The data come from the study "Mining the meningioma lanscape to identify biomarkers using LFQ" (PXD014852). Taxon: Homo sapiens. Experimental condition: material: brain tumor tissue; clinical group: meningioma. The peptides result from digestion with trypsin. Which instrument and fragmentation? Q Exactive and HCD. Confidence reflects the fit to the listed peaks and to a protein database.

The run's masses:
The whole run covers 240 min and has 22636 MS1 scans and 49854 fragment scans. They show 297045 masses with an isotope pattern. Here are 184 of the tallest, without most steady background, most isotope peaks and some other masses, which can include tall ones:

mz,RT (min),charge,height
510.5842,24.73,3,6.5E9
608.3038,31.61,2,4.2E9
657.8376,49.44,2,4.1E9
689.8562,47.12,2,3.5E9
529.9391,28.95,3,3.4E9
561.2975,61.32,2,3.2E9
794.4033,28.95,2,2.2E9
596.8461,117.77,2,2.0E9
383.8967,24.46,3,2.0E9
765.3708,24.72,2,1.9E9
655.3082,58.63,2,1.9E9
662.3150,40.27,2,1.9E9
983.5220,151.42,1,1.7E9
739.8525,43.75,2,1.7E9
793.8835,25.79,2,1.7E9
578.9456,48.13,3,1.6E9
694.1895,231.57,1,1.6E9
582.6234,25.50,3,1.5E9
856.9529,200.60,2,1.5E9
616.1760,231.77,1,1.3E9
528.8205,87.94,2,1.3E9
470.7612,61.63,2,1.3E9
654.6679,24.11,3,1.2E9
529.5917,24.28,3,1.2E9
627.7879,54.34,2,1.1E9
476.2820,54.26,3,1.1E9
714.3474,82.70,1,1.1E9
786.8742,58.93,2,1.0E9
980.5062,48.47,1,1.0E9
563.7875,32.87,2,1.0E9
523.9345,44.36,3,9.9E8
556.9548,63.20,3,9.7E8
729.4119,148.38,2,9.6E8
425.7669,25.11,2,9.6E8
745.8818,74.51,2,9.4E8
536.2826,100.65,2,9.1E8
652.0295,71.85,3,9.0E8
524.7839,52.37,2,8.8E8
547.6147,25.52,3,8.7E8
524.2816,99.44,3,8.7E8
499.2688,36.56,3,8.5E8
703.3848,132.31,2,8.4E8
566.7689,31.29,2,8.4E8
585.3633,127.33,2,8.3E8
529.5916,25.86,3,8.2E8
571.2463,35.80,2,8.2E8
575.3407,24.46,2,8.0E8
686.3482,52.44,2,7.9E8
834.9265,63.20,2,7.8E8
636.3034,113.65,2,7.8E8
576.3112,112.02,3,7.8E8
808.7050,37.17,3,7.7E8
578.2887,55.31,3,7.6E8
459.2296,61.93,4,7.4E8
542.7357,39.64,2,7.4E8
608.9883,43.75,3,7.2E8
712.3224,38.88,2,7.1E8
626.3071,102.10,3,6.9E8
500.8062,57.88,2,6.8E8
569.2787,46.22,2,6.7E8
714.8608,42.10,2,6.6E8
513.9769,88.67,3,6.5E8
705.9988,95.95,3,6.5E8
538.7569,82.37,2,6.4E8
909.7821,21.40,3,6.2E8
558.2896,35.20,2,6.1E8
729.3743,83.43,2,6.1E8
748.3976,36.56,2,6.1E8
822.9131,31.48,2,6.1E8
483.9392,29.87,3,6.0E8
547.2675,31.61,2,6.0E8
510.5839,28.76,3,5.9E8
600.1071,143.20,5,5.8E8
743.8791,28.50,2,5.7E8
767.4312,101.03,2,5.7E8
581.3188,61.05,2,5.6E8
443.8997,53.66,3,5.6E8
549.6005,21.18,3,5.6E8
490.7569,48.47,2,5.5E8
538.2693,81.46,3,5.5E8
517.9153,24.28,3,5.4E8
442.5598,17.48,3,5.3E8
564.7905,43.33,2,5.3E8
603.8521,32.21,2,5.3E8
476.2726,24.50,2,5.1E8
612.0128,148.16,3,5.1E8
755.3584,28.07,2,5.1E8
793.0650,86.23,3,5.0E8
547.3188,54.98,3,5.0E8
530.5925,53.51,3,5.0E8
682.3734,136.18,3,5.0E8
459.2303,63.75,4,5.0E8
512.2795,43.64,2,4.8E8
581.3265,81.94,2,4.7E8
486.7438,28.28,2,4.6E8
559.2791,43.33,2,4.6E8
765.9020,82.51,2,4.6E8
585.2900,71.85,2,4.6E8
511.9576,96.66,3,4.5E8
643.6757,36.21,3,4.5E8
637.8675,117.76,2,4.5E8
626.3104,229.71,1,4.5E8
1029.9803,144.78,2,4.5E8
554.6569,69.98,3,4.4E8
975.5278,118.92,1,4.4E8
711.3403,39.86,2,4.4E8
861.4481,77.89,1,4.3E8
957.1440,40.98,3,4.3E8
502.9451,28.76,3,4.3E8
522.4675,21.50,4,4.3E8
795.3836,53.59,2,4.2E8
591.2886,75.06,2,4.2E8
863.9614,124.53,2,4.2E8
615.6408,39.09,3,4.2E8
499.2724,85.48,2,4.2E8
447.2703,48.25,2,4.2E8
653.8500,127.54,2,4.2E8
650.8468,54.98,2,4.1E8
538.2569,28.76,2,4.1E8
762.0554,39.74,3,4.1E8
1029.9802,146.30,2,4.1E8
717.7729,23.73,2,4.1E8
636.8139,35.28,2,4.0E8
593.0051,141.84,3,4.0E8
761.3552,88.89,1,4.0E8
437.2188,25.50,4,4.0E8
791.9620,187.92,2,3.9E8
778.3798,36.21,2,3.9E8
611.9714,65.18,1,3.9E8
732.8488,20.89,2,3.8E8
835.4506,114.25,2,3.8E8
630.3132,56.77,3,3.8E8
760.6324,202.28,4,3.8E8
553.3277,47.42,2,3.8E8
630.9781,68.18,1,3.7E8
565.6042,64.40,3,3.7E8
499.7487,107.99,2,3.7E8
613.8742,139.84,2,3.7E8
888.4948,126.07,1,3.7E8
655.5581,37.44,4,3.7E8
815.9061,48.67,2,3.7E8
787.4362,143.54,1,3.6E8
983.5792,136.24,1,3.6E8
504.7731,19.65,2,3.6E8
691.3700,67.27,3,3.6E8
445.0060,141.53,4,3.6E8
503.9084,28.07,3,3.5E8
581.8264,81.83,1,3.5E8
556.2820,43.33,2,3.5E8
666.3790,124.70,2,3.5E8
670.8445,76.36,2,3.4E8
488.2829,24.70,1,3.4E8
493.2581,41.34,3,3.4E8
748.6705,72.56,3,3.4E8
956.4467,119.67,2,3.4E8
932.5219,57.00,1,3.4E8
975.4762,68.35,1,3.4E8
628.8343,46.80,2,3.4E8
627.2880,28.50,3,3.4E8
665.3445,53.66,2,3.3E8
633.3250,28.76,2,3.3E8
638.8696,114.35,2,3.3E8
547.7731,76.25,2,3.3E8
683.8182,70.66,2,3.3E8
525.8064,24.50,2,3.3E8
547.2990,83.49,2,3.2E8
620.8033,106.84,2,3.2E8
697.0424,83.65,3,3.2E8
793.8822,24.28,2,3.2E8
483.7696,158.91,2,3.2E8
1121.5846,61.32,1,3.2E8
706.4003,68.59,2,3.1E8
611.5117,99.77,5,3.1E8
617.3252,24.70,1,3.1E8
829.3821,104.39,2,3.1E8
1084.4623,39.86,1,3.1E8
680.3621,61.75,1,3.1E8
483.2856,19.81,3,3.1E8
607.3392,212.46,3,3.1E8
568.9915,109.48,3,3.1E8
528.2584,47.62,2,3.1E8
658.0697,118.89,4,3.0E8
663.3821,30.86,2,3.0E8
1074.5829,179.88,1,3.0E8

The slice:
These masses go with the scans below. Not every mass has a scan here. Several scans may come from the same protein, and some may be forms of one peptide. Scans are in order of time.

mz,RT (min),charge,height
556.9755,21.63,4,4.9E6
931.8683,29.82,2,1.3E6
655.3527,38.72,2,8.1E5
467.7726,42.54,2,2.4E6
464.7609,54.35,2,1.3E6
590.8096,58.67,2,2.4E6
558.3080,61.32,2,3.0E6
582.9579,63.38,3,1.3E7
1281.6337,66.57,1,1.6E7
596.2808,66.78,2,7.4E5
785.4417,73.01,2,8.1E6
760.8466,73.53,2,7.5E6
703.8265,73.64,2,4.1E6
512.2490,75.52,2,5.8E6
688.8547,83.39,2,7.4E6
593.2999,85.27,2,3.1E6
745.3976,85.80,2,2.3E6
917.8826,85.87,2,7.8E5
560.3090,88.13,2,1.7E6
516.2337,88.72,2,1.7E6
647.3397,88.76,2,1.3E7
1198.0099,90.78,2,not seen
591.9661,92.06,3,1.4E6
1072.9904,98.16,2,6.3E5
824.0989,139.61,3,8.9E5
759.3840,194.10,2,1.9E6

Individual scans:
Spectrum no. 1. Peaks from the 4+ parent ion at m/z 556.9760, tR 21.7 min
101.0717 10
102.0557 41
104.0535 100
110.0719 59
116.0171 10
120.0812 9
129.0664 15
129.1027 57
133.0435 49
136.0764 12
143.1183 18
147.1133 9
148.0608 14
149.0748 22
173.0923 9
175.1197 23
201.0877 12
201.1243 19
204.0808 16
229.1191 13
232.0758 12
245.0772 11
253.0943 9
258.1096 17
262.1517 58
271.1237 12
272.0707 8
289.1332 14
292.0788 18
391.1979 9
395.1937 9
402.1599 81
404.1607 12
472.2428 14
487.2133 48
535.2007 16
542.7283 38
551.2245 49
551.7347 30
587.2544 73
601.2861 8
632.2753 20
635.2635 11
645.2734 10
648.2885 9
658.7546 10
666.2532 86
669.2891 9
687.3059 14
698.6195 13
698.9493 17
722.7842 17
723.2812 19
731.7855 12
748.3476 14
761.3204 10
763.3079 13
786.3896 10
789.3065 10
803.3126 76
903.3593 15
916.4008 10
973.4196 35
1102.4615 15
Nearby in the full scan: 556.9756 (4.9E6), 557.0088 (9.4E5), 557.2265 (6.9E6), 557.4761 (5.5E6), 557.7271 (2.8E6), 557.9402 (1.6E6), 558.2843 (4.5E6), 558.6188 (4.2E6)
Peak assignments:
y1 +R: 175.1197
y2 +S: 262.1517
y3 +E: 391.1979
y4 +C(cam): 551.2245
y5 +D: 666.2532
y6 +H: 803.3126
y6++: 402.1599
y7 +L: 916.4008
y8 +G: 973.4196
y8++: 487.2133
y9 +E: 1102.4615
y9++: 551.7347
y10++ +A: 587.2544
y12++ +EC(cam): 731.7855
y13++ +D: 789.3065
y15++ +DL: 903.3593
y16+++ +K: 645.2734
y17+++ +C(cam): 698.6195
b2 +MC(cam): 292.0788
b4 +KD: 535.2007
b5 +L: 648.2885
b6 +D: 763.3079
y9-H2O++: 542.7283
y11-NH3++: 658.7546
y12-H2O++: 722.7842
y12-NH3++: 723.2812
int. AE-CO: 173.0923
int. AE: 201.0877
int. DL-CO: 201.1243
int. C(cam)A-CO: 204.0808
int. DL: 229.1191
int. C(cam)A: 232.0758
int. DE: 245.0772
int. HD: 253.0943
int. AEG: 258.1096
int. C(cam)K: 289.1332
int. C(cam)KD: 404.1607
int. KDLD: 472.2428
immonium E: 102.0557
immonium M: 104.0535
immonium H: 110.0719
immonium C(cam): 133.0435
y17+++ M+1: 698.9493
Assignment: MC(cam)KDLDEC(cam)AEGLHDC(cam)ESR
How sure: 99%

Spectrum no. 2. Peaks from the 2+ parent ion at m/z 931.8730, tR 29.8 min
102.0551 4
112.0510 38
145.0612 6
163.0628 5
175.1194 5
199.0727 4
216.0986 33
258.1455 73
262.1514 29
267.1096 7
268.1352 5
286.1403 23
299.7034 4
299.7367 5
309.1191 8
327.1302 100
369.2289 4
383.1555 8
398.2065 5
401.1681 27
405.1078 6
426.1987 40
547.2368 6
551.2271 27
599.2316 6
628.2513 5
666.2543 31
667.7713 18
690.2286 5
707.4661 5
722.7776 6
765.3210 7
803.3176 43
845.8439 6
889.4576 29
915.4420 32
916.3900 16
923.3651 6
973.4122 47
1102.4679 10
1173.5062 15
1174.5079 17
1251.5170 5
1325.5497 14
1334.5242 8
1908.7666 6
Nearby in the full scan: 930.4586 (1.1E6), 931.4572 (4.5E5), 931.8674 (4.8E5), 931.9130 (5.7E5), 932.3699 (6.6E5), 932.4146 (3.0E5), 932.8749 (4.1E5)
Against scan 1, this peptide measures about 362.14 Da lighter. The peaks in common include scan 1's y1, y2, y4, y5, y6, y7, y8 and y9. Moved by the same mass: that scan's b5 to 286.1403 (b2 here), b6 to 401.1681 (b3 here).
Peak assignments:
y1 +R: 175.1194
y2 +S: 262.1514
y4 +C(cam)E: 551.2271
y5 +D: 666.2543
y6 +H: 803.3176
y7 +L: 916.3900
y8 +G: 973.4122
y9 +E: 1102.4679
y10 +A: 1173.5062
y14++: 845.8439
b2 +(cam)-DL: 286.1403
b3 +D: 401.1681
y12-H2O++: 722.7776
b3-H2O: 383.1555
a1: 145.0612
a2: 258.1455
p-NH3++: 923.3651
int. DEC(cam): 405.1078
immonium E: 102.0551
y10 M+1: 1174.5079
Assignment: (cam)-DLDEC(cam)AEGLHDC(cam)ESR
How sure: 75%
Other possibilities: D(cam)LDEC(cam)AEGLHDC(cam)ESR 15%
Positional isomers that this scan does not fully resolve.

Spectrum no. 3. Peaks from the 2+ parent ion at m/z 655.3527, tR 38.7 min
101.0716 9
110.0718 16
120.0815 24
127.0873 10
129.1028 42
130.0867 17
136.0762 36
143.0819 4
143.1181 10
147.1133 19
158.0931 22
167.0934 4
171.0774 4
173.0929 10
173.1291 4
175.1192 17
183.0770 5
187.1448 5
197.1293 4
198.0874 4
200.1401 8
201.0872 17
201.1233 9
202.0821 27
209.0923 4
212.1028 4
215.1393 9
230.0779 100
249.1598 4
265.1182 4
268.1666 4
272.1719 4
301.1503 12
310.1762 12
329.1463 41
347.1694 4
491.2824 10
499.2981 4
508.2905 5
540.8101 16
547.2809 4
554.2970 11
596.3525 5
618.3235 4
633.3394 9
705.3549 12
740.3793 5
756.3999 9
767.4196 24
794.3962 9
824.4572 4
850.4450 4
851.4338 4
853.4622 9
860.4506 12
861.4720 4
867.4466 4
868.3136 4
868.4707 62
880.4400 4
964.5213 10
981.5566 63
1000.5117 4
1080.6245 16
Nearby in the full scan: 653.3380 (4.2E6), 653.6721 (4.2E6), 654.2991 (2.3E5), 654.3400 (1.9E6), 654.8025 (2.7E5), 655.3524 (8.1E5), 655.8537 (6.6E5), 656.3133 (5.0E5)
Peak assignments:
y1 +K: 147.1133
y2 +Y: 310.1762
y4 +PF: 554.2970
y6 +GR: 767.4196
y7 +T: 868.4707
y8 +L: 981.5566
y8++: 491.2824
y9 +V: 1080.6245
y9++: 540.8101
b2 +(cam)-GD: 230.0779
b3 +V: 329.1463
b7: 756.3999
b8 +P: 853.4622
b9 +F: 1000.5117
y1-H2O: 129.1028
y1-NH3: 130.0867
y7-H2O: 850.4450
y7-NH3: 851.4338
y8-NH3: 964.5213
a2: 202.0821
a3: 301.1503
int. LT-CO: 187.1448
int. LT-H2O: 197.1293
int. LT: 215.1393
immonium F: 120.0815
immonium Y: 136.0762
Assignment: (cam)-GDVLTGRPFYK
How sure: 70%

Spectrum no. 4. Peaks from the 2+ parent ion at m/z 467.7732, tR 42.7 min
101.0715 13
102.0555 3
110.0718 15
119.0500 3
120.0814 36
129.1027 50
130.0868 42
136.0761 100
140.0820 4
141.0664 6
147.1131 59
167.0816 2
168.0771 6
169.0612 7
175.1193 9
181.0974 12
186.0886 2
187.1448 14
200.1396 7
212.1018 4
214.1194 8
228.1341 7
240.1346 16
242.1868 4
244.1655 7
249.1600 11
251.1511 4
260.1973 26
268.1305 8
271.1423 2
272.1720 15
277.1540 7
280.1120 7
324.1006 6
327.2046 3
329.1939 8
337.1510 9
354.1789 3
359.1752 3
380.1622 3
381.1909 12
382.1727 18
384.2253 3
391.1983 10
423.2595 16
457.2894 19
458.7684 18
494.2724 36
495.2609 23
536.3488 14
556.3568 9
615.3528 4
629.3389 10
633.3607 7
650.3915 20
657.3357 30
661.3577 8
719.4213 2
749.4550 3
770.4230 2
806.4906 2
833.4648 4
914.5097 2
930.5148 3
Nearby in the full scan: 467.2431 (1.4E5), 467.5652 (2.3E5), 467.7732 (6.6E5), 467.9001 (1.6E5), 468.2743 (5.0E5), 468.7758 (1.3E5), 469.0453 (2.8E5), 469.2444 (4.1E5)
Peak assignments:
y1 +K: 147.1131
y2 +I: 260.1973
y3 +Y: 423.2595
y4 +L: 536.3488
y5 +N: 650.3915
y6 +V: 749.4550
y7 +G: 806.4906
b2 +QG: 186.0886
y1-H2O: 129.1027
y1-NH3: 130.0868
y2-H2O: 242.1868
y5-NH3: 633.3607
b2-H2O: 168.0771
b2-NH3: 169.0612
b3-NH3: 268.1305
b4-H2O: 381.1909
b4-NH3: 382.1727
b5-H2O: 494.2724
b5-NH3: 495.2609
b6-H2O: 657.3357
b7-H2O: 770.4230
a1: 101.0715
p-H2O++: 458.7684
int. NL-CO: 200.1396
int. VN: 214.1194
int. NL: 228.1341
int. LY-CO: 249.1600
int. GVN: 271.1423
int. LY: 277.1540
int. VNL: 327.2046
int. GVNL: 384.2253
int. NLY: 391.1983
immonium Y: 136.0761
Assignment: QGVNLYIK
How sure: 99%

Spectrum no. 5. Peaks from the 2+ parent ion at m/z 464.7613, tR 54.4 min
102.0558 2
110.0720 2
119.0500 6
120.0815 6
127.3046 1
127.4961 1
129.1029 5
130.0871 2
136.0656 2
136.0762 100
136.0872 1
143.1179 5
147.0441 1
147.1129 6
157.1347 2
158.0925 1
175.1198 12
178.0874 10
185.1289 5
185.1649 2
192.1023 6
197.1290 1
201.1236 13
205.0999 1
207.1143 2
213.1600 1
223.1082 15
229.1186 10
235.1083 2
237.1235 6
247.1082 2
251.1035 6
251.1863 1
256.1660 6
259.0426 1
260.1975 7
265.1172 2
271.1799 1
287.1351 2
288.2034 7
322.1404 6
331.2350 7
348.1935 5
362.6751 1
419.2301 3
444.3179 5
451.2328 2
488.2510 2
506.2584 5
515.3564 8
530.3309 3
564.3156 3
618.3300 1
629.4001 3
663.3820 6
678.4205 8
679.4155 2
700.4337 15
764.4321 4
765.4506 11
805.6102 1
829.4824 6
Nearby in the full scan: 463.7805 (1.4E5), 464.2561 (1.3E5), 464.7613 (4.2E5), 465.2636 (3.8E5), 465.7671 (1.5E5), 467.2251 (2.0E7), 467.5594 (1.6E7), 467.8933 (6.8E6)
Peak assignments:
y1 +K: 147.1129
y2 +L: 260.1975
y3 +A: 331.2350
y4 +L: 444.3179
y5 +A: 515.3564
y6 +Y: 678.4205
y7 +S: 765.4506
b2 +YS: 251.1035
y1-H2O: 129.1029
y1-NH3: 130.0871
a2: 223.1082
int. AL-CO: 157.1347
int. AL: 185.1289
int. YA-CO: 207.1143
int. YA: 235.1083
int. ALA: 256.1660
int. SYA: 322.1404
int. YAL: 348.1935
int. YALA: 419.2301
immonium Y: 136.0762
Assignment: YSYALALK
How sure: 99%

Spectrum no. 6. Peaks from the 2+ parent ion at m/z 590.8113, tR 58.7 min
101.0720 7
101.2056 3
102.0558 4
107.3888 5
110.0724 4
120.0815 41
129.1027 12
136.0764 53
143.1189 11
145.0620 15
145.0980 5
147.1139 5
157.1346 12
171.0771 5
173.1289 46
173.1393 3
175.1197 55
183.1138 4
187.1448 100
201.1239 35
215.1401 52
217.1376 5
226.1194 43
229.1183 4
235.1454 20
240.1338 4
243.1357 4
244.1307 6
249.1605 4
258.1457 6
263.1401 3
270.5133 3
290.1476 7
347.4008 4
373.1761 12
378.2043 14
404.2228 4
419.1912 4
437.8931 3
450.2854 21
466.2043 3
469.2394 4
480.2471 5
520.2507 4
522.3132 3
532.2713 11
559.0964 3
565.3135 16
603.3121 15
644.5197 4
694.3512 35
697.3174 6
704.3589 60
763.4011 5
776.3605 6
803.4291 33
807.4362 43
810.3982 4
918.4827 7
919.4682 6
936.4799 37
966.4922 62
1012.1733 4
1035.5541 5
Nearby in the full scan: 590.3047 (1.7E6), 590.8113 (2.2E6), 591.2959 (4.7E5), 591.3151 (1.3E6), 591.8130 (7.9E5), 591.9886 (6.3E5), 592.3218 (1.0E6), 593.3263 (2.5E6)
Peak assignments:
y1 +R: 175.1197
y2 +D: 290.1476
y3 +E: 419.1912
y4 +I: 532.2713
y5 +A: 603.3121
y6 +T: 704.3589
y7 +V: 803.4291
y8 +Y: 966.4922
b2 +TL: 215.1401
b3 +Y: 378.2043
a2: 187.1448
int. VT-CO: 173.1289
int. VT-H2O: 183.1138
int. VT: 201.1239
int. YV-CO: 235.1454
int. IE: 243.1357
int. YV: 263.1401
immonium E: 102.0558
immonium Y: 136.0764
Assignment: TLYVTAIEDR
How sure: 90%

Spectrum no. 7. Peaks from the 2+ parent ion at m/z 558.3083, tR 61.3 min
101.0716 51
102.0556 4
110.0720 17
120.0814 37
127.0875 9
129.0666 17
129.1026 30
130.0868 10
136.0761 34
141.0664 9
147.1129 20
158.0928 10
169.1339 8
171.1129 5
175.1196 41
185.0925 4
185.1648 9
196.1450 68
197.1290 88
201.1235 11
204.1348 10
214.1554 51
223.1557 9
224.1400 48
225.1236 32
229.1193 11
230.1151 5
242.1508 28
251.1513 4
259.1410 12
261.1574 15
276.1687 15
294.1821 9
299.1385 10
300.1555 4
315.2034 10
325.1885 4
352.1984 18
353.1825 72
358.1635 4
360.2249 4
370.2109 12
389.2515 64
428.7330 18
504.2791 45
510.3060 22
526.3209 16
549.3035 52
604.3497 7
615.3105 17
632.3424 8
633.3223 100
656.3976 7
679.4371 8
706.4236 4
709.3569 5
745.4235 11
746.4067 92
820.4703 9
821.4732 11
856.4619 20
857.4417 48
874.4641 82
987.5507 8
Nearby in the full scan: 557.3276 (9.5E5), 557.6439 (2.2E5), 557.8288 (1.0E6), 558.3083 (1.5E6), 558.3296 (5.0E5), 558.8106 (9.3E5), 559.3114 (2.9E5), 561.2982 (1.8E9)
Peak assignments:
y1 +R: 175.1196
y2 +T: 276.1687
y3 +L: 389.2515
y4 +D: 504.2791
y5 +E: 633.3223
y6 +I: 746.4067
y7 +Q: 874.4641
y8 +L: 987.5507
b2 +QL: 242.1508
b3 +Q: 370.2109
y1-NH3: 158.0928
y2-NH3: 259.1410
y5-H2O: 615.3105
y7-H2O: 856.4619
y7-NH3: 857.4417
y7-H2O++: 428.7330
b2-H2O: 224.1400
b2-NH3: 225.1236
b3-H2O: 352.1984
b3-NH3: 353.1825
b6-H2O: 709.3569
a1: 101.0716
a2: 214.1554
p-H2O++: 549.3035
int. DL-CO: 201.1235
int. DL: 229.1193
int. IED: 358.1635
immonium E: 102.0556
Assignment: QLQIEDLTR
How sure: 99%

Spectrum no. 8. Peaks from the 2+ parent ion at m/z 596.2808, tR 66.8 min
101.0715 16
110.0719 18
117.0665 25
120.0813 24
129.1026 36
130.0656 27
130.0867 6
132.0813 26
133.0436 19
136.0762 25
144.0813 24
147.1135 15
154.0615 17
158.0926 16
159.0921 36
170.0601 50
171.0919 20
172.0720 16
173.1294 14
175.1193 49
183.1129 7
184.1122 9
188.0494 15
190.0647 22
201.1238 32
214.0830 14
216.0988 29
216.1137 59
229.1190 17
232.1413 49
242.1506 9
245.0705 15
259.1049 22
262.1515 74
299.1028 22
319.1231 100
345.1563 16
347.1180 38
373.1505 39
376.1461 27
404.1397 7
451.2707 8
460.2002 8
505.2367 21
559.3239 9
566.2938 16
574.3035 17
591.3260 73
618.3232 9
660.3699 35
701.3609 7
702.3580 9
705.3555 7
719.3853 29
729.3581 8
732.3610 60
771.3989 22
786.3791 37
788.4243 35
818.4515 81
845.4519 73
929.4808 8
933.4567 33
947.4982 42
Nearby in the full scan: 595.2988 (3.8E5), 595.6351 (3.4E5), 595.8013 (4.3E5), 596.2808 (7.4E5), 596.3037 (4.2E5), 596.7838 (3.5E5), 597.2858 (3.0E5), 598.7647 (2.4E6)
Peak assignments:
y1 +R: 175.1193
y2 +S: 262.1515
y4 +QD: 505.2367
y5 +I: 618.3232
y6 +N: 732.3610
y7 +L: 845.4519
b2 +C(cam)W: 347.1180
b3 +L: 460.2002
y1-NH3: 158.0926
a1: 133.0436
a2: 319.1231
immonium Q: 101.0715
immonium W: 159.0921
Assignment: C(cam)WLNIQDSR
How sure: 99%

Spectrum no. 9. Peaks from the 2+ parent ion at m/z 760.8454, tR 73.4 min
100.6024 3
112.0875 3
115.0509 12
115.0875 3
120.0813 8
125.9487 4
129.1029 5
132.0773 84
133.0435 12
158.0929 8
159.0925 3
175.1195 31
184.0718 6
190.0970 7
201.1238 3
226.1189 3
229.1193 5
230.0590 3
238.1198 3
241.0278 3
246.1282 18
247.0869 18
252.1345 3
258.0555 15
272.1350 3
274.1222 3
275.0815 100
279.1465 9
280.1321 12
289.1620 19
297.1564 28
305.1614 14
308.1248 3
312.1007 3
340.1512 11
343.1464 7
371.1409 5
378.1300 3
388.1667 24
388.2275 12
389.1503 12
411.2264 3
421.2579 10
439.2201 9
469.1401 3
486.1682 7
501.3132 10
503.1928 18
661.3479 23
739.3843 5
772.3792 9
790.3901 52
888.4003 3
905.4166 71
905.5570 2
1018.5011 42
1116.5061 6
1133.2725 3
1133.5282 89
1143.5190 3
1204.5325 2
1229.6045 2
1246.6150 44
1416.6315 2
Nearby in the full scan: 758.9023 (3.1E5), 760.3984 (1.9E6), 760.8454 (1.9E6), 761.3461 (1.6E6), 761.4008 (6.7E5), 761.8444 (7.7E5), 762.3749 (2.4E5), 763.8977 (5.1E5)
Peak assignments:
y1 +R: 175.1195
y2 +N: 289.1620
y3 +V: 388.2275
y4 +L: 501.3132
y5 +C(cam): 661.3479
y6 +E: 790.3901
y7 +D: 905.4166
y8 +I: 1018.5011
y9 +D: 1133.5282
y10 +I: 1246.6150
b2 +NC(cam): 275.0815
b3 +I: 388.1667
b4 +D: 503.1928
y1-NH3: 158.0929
y2-NH3: 272.1350
y6-H2O: 772.3792
y9-NH3: 1116.5061
b2-NH3: 258.0555
b3-NH3: 371.1409
b4-NH3: 486.1682
a2: 247.0869
int. ID-CO: 201.1238
int. ID: 229.1193
int. C(cam)I-CO: 246.1282
int. C(cam)I: 274.1222
int. C(cam)ID: 389.1503
immonium R-NH3: 112.0875
immonium C(cam): 133.0435
Assignment: NC(cam)IDIDEC(cam)LVNR
How sure: 99%

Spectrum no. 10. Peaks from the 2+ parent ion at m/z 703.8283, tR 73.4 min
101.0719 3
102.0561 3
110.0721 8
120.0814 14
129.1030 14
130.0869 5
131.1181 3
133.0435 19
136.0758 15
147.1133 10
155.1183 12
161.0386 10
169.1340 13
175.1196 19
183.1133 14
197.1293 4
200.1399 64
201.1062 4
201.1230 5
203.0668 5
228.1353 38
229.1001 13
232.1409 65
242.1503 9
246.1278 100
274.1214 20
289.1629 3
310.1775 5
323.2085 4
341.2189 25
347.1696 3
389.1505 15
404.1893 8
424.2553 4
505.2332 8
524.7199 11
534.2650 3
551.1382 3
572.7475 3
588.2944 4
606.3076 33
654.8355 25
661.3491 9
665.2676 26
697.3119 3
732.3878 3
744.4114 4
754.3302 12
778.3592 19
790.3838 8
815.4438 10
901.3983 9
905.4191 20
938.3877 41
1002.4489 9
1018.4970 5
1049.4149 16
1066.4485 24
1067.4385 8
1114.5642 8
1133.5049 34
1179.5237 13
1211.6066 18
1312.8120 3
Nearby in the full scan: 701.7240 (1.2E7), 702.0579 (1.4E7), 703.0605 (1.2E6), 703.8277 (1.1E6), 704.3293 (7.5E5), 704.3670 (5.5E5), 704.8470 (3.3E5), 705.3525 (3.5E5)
Compared with scan 9, the neutral mass is about 114.03 Da lighter. Shared peaks include that scan's y1, y2, y5, y6, y7 and y8. Shifted by that mass: that scan's b4 to 389.1505 (b3 here).
Peak assignments:
y1 +R: 175.1196
y2 +N: 289.1629
y5 +C(cam)LV: 661.3491
y6 +E: 790.3838
y7 +D: 905.4191
y8 +I: 1018.4970
b2 +C(cam)I: 274.1214
b3 +D: 389.1505
a1: 133.0435
a2: 246.1278
immonium E: 102.0561
Assignment: C(cam)IDIDEC(cam)LVNR
How sure: 90%

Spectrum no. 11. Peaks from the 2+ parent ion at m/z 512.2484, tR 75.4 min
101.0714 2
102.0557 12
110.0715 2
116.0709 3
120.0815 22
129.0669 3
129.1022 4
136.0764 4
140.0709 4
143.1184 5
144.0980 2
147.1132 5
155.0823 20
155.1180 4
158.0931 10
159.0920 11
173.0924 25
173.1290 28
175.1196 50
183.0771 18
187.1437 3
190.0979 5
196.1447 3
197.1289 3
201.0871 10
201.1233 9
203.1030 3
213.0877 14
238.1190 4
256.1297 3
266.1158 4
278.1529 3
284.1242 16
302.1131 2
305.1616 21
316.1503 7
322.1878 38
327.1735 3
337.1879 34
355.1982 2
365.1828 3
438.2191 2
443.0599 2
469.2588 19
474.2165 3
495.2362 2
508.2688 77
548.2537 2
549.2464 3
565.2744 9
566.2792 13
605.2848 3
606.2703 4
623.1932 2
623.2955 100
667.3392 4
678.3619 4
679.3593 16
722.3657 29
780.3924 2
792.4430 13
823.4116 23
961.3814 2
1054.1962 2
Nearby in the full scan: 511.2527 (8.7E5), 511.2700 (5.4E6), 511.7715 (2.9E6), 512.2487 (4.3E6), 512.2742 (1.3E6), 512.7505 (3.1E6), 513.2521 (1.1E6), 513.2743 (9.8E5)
Peak assignments:
y1 +R: 175.1196
y2 +F: 322.1878
y3 +W: 508.2688
y4 +D: 623.2955
y5 +V: 722.3657
y6 +T: 823.4116
b2 +EA: 201.0871
y1-NH3: 158.0931
y2-NH3: 305.1616
y4-H2O: 605.2848
y4-NH3: 606.2703
b2-H2O: 183.0771
b3-H2O: 284.1242
a1: 102.0557
a2: 173.0924
int. TV-CO: 173.1290
int. TV: 201.1233
int. DW: 302.1131
int. TVD: 316.1503
int. VDWF: 548.2537
immonium F: 120.0815
immonium W: 159.0920
Assignment: EATVDWFR
How sure: 99%

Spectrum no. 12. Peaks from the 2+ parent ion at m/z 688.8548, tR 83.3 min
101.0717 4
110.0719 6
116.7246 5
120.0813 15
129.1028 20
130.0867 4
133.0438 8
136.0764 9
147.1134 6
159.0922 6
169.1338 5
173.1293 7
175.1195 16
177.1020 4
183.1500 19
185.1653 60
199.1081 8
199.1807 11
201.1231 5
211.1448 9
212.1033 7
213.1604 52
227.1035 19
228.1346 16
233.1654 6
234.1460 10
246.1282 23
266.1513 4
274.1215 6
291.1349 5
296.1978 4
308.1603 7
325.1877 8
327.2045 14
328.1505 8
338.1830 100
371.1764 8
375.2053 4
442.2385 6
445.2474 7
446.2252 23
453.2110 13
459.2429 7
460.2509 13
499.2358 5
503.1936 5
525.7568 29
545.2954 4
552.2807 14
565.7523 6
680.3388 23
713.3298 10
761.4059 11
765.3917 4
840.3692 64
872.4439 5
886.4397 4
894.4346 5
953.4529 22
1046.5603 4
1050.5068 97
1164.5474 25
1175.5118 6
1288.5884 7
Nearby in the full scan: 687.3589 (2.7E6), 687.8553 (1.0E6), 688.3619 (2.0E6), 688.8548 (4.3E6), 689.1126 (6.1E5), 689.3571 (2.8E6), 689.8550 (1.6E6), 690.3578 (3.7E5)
Peak assignments:
y1 +R: 175.1195
y2 +Y: 338.1830
y3 +D: 453.2110
y4 +V: 552.2807
y5 +Q: 680.3388
y6 +C(cam): 840.3692
y7 +L: 953.4529
y8 +P: 1050.5068
y8++: 525.7568
y9 +N: 1164.5474
b2 +VL: 213.1604
b3 +N: 327.2045
a2: 185.1653
int. PL-CO: 183.1500
int. PL: 211.1448
int. NP: 212.1033
int. LN: 228.1346
int. LC(cam)-CO: 246.1282
int. LC(cam): 274.1215
int. LNP: 325.1877
int. PLC(cam): 371.1764
int. PLC(cam)Q: 499.2358
int. C(cam)QVD: 503.1936
int. PLC(cam)QVD: 713.3298
immonium Q: 101.0717
immonium C(cam): 133.0438
immonium Y: 136.0764
Assignment: VLNPLC(cam)QVDYR
How sure: 99%

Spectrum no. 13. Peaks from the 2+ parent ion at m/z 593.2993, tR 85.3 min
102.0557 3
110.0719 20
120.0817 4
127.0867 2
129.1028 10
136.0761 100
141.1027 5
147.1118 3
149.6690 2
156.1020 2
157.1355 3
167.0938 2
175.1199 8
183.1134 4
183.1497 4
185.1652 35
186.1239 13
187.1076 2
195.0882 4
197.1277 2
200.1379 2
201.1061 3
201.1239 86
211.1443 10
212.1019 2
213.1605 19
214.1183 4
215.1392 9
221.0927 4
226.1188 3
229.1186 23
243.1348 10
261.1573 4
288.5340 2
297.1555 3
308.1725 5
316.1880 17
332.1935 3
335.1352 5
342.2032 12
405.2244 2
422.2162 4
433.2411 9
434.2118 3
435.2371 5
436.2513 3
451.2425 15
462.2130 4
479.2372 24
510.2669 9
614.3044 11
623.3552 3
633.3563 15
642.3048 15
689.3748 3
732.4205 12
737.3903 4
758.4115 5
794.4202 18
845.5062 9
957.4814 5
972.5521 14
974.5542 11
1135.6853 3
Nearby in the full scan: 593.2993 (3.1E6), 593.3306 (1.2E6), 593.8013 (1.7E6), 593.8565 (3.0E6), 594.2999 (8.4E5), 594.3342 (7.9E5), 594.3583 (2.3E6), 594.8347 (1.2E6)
Peak assignments:
y3 +PLS: 316.1880
y5 +GH: 510.2669
y6 +L: 623.3552
y7 +N: 737.3903
y8 +G: 794.4202
y9 +Y: 957.4814
y9++: 479.2372
b2 +DL: 229.1186
y4-H2O: 435.2371
a2: 201.1239
int. GH-CO: 167.0938
int. PL-CO: 183.1497
int. GH: 195.0882
int. PL: 211.1443
int. YG: 221.0927
int. LGH: 308.1725
int. YGN: 335.1352
int. LGHP: 405.2244
int. NLGH: 422.2162
immonium H: 110.0719
immonium Y: 136.0761
Assignment: DLYGNLGHPLS
How sure: 99%

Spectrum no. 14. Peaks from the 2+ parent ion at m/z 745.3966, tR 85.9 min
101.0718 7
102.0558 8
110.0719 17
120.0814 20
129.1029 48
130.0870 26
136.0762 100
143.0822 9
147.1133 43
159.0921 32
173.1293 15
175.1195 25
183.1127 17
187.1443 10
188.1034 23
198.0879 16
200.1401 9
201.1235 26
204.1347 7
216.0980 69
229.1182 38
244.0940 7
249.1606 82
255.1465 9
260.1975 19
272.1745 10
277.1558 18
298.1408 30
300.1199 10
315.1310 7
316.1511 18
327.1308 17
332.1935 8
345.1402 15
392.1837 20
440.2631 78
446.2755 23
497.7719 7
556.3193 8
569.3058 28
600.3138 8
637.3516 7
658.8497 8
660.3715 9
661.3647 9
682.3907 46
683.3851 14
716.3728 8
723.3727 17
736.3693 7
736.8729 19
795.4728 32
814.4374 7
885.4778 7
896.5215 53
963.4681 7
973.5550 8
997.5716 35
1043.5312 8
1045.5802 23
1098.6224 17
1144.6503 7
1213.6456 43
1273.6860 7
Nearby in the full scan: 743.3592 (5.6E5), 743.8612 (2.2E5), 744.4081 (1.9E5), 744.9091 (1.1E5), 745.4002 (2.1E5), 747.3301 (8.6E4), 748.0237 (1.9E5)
Peak assignments:
y1 +R: 175.1195
y2 +P: 272.1745
y4 +PA: 440.2631
y5 +E: 569.3058
y6 +I: 682.3907
y7 +L: 795.4728
y8 +T: 896.5215
y9 +T: 997.5716
y10 +T: 1098.6224
y11 +D: 1213.6456
b2 +YL: 277.1558
b3 +D: 392.1837
y2-NH3: 255.1465
a2: 249.1606
int. LD-CO: 201.1235
int. LD: 229.1182
int. EPA: 298.1408
immonium E: 102.0558
immonium Y: 136.0762
Assignment: YLDTTTLIEPAPR
How sure: 99%

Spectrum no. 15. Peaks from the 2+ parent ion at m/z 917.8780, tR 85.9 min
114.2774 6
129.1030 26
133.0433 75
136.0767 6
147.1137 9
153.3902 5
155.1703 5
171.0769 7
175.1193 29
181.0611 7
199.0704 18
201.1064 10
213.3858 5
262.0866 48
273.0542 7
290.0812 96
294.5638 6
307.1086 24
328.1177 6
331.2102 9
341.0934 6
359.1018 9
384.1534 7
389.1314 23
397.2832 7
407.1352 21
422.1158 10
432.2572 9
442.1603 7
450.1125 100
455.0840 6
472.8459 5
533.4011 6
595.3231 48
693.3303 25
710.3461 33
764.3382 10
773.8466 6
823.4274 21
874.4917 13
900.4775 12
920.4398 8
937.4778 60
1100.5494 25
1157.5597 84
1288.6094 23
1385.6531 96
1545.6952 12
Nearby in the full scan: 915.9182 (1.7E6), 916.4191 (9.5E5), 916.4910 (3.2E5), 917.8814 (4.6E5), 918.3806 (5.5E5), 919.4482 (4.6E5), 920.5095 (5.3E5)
Peak assignments:
y1 +R: 175.1193
y3 +GV: 331.2102
y4 +T: 432.2572
y5 +Y: 595.3231
y6 +D: 710.3461
y7 +L: 823.4274
y8 +N: 937.4778
y9 +Y: 1100.5494
y10 +G: 1157.5597
y11 +M: 1288.6094
y12 +P: 1385.6531
y12++: 693.3303
y13 +C(cam): 1545.6952
b2 +C(cam)E: 290.0812
b3 +C(cam): 450.1125
y8-NH3: 920.4398
y13-H2O++: 764.3382
a1: 133.0433
a2: 262.0866
a3: 422.1158
int. C(cam)PM: 389.1314
immonium Y: 136.0767
Assignment: C(cam)EC(cam)PMGYNLDYTGVR
How sure: 99%

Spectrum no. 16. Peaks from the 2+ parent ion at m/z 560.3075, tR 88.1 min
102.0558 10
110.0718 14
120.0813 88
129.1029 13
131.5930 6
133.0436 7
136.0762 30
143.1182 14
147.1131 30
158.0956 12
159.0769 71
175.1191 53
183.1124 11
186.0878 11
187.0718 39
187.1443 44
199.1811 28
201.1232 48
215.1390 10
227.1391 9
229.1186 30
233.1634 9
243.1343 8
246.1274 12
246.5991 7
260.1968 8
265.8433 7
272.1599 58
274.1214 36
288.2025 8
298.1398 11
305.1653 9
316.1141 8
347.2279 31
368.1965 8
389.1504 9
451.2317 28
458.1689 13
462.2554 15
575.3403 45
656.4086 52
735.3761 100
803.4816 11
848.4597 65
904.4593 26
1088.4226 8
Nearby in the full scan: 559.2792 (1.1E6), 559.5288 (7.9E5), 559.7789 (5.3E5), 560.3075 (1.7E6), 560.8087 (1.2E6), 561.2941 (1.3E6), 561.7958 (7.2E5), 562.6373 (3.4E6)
Peak assignments:
y1 +K: 147.1131
y2 +L: 260.1968
y3 +S: 347.2279
y4 +D: 462.2554
y5 +I: 575.3403
y6 +C(cam): 735.3761
y7 +I: 848.4597
b2 +TG: 159.0769
b3 +L: 272.1599
y1-H2O: 129.1029
int. C(cam)ID: 389.1504
immonium C(cam): 133.0436
Assignment: TGLIC(cam)IDSLK
How sure: 99%

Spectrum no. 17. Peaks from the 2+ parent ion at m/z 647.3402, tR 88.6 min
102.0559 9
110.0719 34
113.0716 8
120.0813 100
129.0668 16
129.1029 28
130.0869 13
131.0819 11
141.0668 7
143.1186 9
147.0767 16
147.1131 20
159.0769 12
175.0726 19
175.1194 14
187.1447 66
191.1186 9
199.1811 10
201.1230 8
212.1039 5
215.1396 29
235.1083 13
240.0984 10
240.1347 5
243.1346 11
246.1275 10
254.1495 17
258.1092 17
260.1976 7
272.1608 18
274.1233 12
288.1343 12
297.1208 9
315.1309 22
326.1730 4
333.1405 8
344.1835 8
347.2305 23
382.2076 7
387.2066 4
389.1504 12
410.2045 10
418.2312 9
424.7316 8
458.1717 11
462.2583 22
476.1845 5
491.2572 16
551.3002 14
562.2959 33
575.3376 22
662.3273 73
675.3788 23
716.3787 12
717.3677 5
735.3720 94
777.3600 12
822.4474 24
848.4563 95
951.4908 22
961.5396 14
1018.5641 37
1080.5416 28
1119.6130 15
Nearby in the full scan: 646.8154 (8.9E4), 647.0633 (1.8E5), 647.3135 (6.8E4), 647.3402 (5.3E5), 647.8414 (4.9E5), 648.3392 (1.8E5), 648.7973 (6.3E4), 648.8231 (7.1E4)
Relative to scan 16, the neutral mass is about 174.07 Da heavier. Recurring here: that scan's y1, y2, y3, y4, y5, y6 and y7. Moved by the same mass: scan 16's b2 to 333.1405 (b4 here).
Peak assignments:
y1 +K: 147.1131
y2 +L: 260.1976
y3 +S: 347.2305
y4 +D: 462.2583
y5 +I: 575.3376
y6 +C(cam): 735.3720
y7 +I: 848.4563
y7++: 424.7316
y8 +L: 961.5396
y9 +G: 1018.5641
y10 +T: 1119.6130
b2 +SS: 175.0726
b4 +TG: 333.1405
y1-H2O: 129.1029
y1-NH3: 130.0869
y6-H2O: 717.3677
y10-H2O++: 551.3002
b3-H2O: 258.1092
b4-H2O: 315.1309
a2: 147.0767
int. TGL-H2O: 254.1495
int. TGL: 272.1608
int. LIC(cam): 387.2066
int. C(cam)ID: 389.1504
int. C(cam)IDS: 476.1845
Assignment: SSTGLIC(cam)IDSLK
How sure: 99%

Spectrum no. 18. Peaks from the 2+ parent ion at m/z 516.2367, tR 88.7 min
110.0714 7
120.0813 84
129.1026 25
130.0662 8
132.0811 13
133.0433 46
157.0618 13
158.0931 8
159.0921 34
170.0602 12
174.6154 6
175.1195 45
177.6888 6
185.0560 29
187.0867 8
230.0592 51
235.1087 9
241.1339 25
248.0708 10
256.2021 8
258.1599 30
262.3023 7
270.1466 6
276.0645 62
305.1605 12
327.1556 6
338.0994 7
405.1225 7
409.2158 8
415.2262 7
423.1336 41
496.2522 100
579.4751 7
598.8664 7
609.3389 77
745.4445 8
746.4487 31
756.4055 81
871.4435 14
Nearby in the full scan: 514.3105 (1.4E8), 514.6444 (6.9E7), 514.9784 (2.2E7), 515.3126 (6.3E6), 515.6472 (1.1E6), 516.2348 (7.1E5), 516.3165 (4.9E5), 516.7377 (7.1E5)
Peak assignments:
y1 +R: 175.1195
y3 +SF: 409.2158
y4 +S: 496.2522
y5 +L: 609.3389
y6 +F: 756.4055
y7 +D: 871.4435
b2 +C(cam)D: 276.0645
b3 +F: 423.1336
y1-NH3: 158.0931
y2-NH3: 305.1605
b3-H2O: 405.1225
a1: 133.0433
a2: 248.0708
int. SF: 235.1087
immonium F: 120.0813
Assignment: C(cam)DFLSSFR
How sure: 99%

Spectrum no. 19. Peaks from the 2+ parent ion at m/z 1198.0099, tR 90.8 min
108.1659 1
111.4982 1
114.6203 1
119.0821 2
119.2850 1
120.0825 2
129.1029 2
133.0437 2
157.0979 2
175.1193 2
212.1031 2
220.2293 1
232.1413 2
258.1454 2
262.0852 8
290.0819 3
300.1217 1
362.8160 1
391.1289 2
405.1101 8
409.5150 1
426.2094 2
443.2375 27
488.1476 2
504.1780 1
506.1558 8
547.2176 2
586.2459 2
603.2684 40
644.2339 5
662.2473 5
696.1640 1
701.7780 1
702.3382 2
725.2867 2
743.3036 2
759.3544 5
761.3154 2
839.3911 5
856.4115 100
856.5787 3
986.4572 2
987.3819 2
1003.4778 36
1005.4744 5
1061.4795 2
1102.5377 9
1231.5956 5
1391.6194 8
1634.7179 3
Peak assignments:
y1 +R: 175.1193
y2 +G: 232.1413
y4 +PN: 443.2375
y5 +C(cam): 603.2684
y6 +V: 702.3382
y7 +G: 759.3544
y8 +P: 856.4115
y9 +F: 1003.4778
y10 +V: 1102.5377
y11 +E: 1231.5956
y12 +C(cam): 1391.6194
y14 +NE: 1634.7179
b2 +GV: 157.0979
b3 +T: 258.1454
b5 +C(cam)E: 547.2176
b6 +D: 662.2473
b7 +V: 761.3154
y4-NH3: 426.2094
y5-NH3: 586.2459
y8-NH3: 839.3911
y9-NH3: 986.4572
b6-H2O: 644.2339
b7-H2O: 743.3036
b9-NH3: 987.3819
a2: 129.1029
int. PN: 212.1031
int. TC(cam): 262.0852
int. C(cam)E: 290.0819
int. TC(cam)E: 391.1289
int. C(cam)ED: 405.1101
int. C(cam)EDV: 504.1780
int. TC(cam)ED: 506.1558
immonium F: 120.0825
immonium C(cam): 133.0437
Assignment: GVTC(cam)EDVNEC(cam)EVFPGVC(cam)PNGR
How sure: 99%

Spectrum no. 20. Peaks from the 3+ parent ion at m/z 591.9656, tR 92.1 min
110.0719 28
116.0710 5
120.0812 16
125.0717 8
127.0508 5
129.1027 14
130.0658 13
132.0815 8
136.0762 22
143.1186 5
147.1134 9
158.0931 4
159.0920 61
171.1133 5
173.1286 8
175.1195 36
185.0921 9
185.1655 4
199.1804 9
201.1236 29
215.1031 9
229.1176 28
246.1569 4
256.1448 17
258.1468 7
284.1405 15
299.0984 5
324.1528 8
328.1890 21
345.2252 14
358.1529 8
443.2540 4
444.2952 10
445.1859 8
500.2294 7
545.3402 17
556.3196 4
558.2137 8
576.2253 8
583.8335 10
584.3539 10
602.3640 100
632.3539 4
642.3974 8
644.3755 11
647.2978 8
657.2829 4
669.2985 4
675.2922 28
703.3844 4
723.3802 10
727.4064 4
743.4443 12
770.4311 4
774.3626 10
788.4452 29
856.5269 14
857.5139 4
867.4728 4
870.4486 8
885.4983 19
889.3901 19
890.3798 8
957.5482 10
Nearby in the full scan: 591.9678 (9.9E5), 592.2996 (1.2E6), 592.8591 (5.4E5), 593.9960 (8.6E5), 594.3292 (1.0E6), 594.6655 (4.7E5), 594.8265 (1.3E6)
Peak assignments:
y1 +R: 175.1195
y2 +A: 246.1569
y3 +V: 345.2252
y4 +V: 444.2952
y5 +T: 545.3402
y6 +G: 602.3640
y7 +W: 788.4452
y8 +P: 885.4983
y8++: 443.2540
b3 +YGH: 358.1529
b4 +S: 445.1859
b5 +M: 576.2253
b6 +V: 675.2922
b7 +V: 774.3626
b8 +D: 889.3901
y1-NH3: 158.0931
y6-H2O: 584.3539
y7-H2O: 770.4311
b5-H2O: 558.2137
b6-H2O: 657.2829
a6: 647.2978
int. VA-CO: 143.1186
int. VA: 171.1133
int. TV-CO: 173.1286
int. TV: 201.1236
int. VD: 215.1031
int. PW-CO: 256.1448
int. GTV: 258.1468
int. PW: 284.1405
immonium H: 110.0719
immonium Y: 136.0762
immonium W: 159.0920
Assignment: YGHSMVVDPWGTVVAR
How sure: 99%

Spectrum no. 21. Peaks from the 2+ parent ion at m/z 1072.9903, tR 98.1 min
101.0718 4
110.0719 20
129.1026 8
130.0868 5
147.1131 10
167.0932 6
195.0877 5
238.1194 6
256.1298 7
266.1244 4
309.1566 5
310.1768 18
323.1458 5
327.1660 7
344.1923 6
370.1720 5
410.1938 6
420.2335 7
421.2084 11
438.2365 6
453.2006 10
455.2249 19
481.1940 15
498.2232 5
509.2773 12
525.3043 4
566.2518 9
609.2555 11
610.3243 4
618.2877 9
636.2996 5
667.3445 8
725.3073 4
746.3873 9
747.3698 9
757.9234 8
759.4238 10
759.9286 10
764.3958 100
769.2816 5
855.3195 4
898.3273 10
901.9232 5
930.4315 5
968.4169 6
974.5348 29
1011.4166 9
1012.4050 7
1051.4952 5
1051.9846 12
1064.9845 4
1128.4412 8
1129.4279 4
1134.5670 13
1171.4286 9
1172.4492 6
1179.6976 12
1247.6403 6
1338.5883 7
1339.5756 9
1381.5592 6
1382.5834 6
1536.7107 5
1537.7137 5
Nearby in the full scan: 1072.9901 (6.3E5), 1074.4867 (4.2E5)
Peak assignments:
y1 +K: 147.1131
y2 +Y: 310.1768
y3 +Q: 438.2365
y4 +A: 509.2773
y5 +T: 610.3243
y6 +G: 667.3445
y7 +P: 764.3958
y9 +PL: 974.5348
y10 +C(cam): 1134.5670
y11 +L: 1247.6403
y13 +C(cam)E: 1536.7107
b4: 481.1940
b5 +Q: 609.2555
b6 +C(cam): 769.2816
b7 +E: 898.3273
b8 +L: 1011.4166
b9 +C(cam): 1171.4286
b11 +PL: 1381.5592
y1-H2O: 129.1026
y1-NH3: 130.0868
y3-NH3: 421.2084
y7-H2O: 746.3873
y7-NH3: 747.3698
a4: 453.2006
int. GH-CO: 167.0932
int. GH: 195.0877
int. PGT-H2O: 238.1194
int. PGT: 256.1298
int. HQ: 266.1244
int. GHQ: 323.1458
int. PGTA: 327.1660
int. PGTAQ: 455.2249
int. PGTAQY: 618.2877
immonium Q: 101.0718
immonium H: 110.0719
y13 M+1: 1537.7137
Assignment: (carb)-GWGHQC(cam)ELC(cam)PLPGTAQYK
How sure: 80%

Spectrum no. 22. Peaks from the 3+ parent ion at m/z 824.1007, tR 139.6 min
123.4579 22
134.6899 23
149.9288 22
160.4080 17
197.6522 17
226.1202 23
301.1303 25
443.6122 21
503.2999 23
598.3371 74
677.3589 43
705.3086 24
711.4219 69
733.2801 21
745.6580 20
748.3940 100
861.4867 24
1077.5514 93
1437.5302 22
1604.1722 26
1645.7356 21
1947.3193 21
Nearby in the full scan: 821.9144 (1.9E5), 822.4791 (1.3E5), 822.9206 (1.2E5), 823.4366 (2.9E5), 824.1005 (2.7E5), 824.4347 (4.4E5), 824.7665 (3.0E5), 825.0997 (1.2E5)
Peak assignments:
y5: 503.2999
y7 +SS: 677.3589
y8 +A: 748.3940
y9 +L: 861.4867
y11 +TD: 1077.5514
b2 +YH: 301.1303
b5 +ALL: 598.3371
b6 +I: 711.4219
int. PGA: 226.1202
Assignment: YHALLIPSC(cam)PGALTDLASSGSLAR
How sure: 90%

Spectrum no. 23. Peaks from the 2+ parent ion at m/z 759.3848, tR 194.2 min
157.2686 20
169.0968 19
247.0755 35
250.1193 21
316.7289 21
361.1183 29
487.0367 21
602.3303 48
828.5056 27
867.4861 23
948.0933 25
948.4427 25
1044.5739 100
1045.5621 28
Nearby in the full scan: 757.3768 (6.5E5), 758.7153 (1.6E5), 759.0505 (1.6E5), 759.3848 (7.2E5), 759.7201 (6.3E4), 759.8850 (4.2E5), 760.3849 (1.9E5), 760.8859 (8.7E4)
Peak assignments:
y5: 602.3303
y7 +LL: 828.5056
y9 +TD: 1044.5739
b2 +DM: 247.0755
b3 +N: 361.1183
Assignment: DMNLTDLLGELQR
How sure: 90%

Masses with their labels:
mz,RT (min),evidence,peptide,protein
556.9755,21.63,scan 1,MC(cam)KDLDEC(cam)AEGLHDC(cam)ESR,FBN2
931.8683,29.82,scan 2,(cam)-DLDEC(cam)AEGLHDC(cam)ESR (site uncertain),FBN2
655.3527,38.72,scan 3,(cam)-GDVLTGRPFYK (uncertain),"FBN2, if the peptide is right"
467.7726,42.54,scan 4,QGVNLYIK,PABPC4
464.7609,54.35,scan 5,YSYALALK,NUDT5
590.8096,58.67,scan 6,TLYVTAIEDR,PRMT1
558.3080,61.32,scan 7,QLQIEDLTR,SF1
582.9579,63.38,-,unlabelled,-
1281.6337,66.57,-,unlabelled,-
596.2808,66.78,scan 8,C(cam)WLNIQDSR,FBN2
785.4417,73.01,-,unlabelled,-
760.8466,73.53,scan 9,NC(cam)IDIDEC(cam)LVNR,FBN2
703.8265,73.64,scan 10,C(cam)IDIDEC(cam)LVNR,FBN2
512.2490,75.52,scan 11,EATVDWFR,PPA1
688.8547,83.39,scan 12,VLNPLC(cam)QVDYR,SEC23A (or a close relative)
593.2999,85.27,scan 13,DLYGNLGHPLS,NIT1
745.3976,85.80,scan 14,YLDTTTLIEPAPR,CRKL
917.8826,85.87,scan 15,C(cam)EC(cam)PMGYNLDYTGVR,FBN2
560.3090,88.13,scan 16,TGLIC(cam)IDSLK,FBN2
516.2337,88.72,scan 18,C(cam)DFLSSFR,SERPINB6
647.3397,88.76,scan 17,SSTGLIC(cam)IDSLK,FBN2
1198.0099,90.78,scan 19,GVTC(cam)EDVNEC(cam)EVFPGVC(cam)PNGR,FBN2
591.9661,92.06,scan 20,YGHSMVVDPWGTVVAR,NIT1
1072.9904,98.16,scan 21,(carb)-GWGHQC(cam)ELC(cam)PLPGTAQYK (uncertain),"FBN2, if the peptide is right"
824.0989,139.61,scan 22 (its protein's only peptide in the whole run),YHALLIPSC(cam)PGALTDLASSGSLAR,GATD1 (rests on one peptide)
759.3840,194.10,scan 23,DMNLTDLLGELQR,SEC23A (or a close relative)

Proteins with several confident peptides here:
- Scans 1, 2, 8, 9, 10, 15, 16, 17 and 19: 9 peptides of Fibrillin-2 (FBN2, P35556). These scans cover residues 807-818, 884-895, 898-906, 950-970, 2196-2210 and 2291-2308 of its 2912 residues. Scans 3 and 21 may belong here too.
- Scans 12 and 23: 2 peptides of Protein transport protein Sec23A (SEC23A, Q15436). These scans cover residues 69-79 and 237-249 of its 765 residues. Each could also come from a close relative.
- Scans 13 and 20: 2 peptides of Deaminated glutathione amidase (NIT1, Q86X76). These scans cover residues 269-284 and 317-327 of its 327 residues.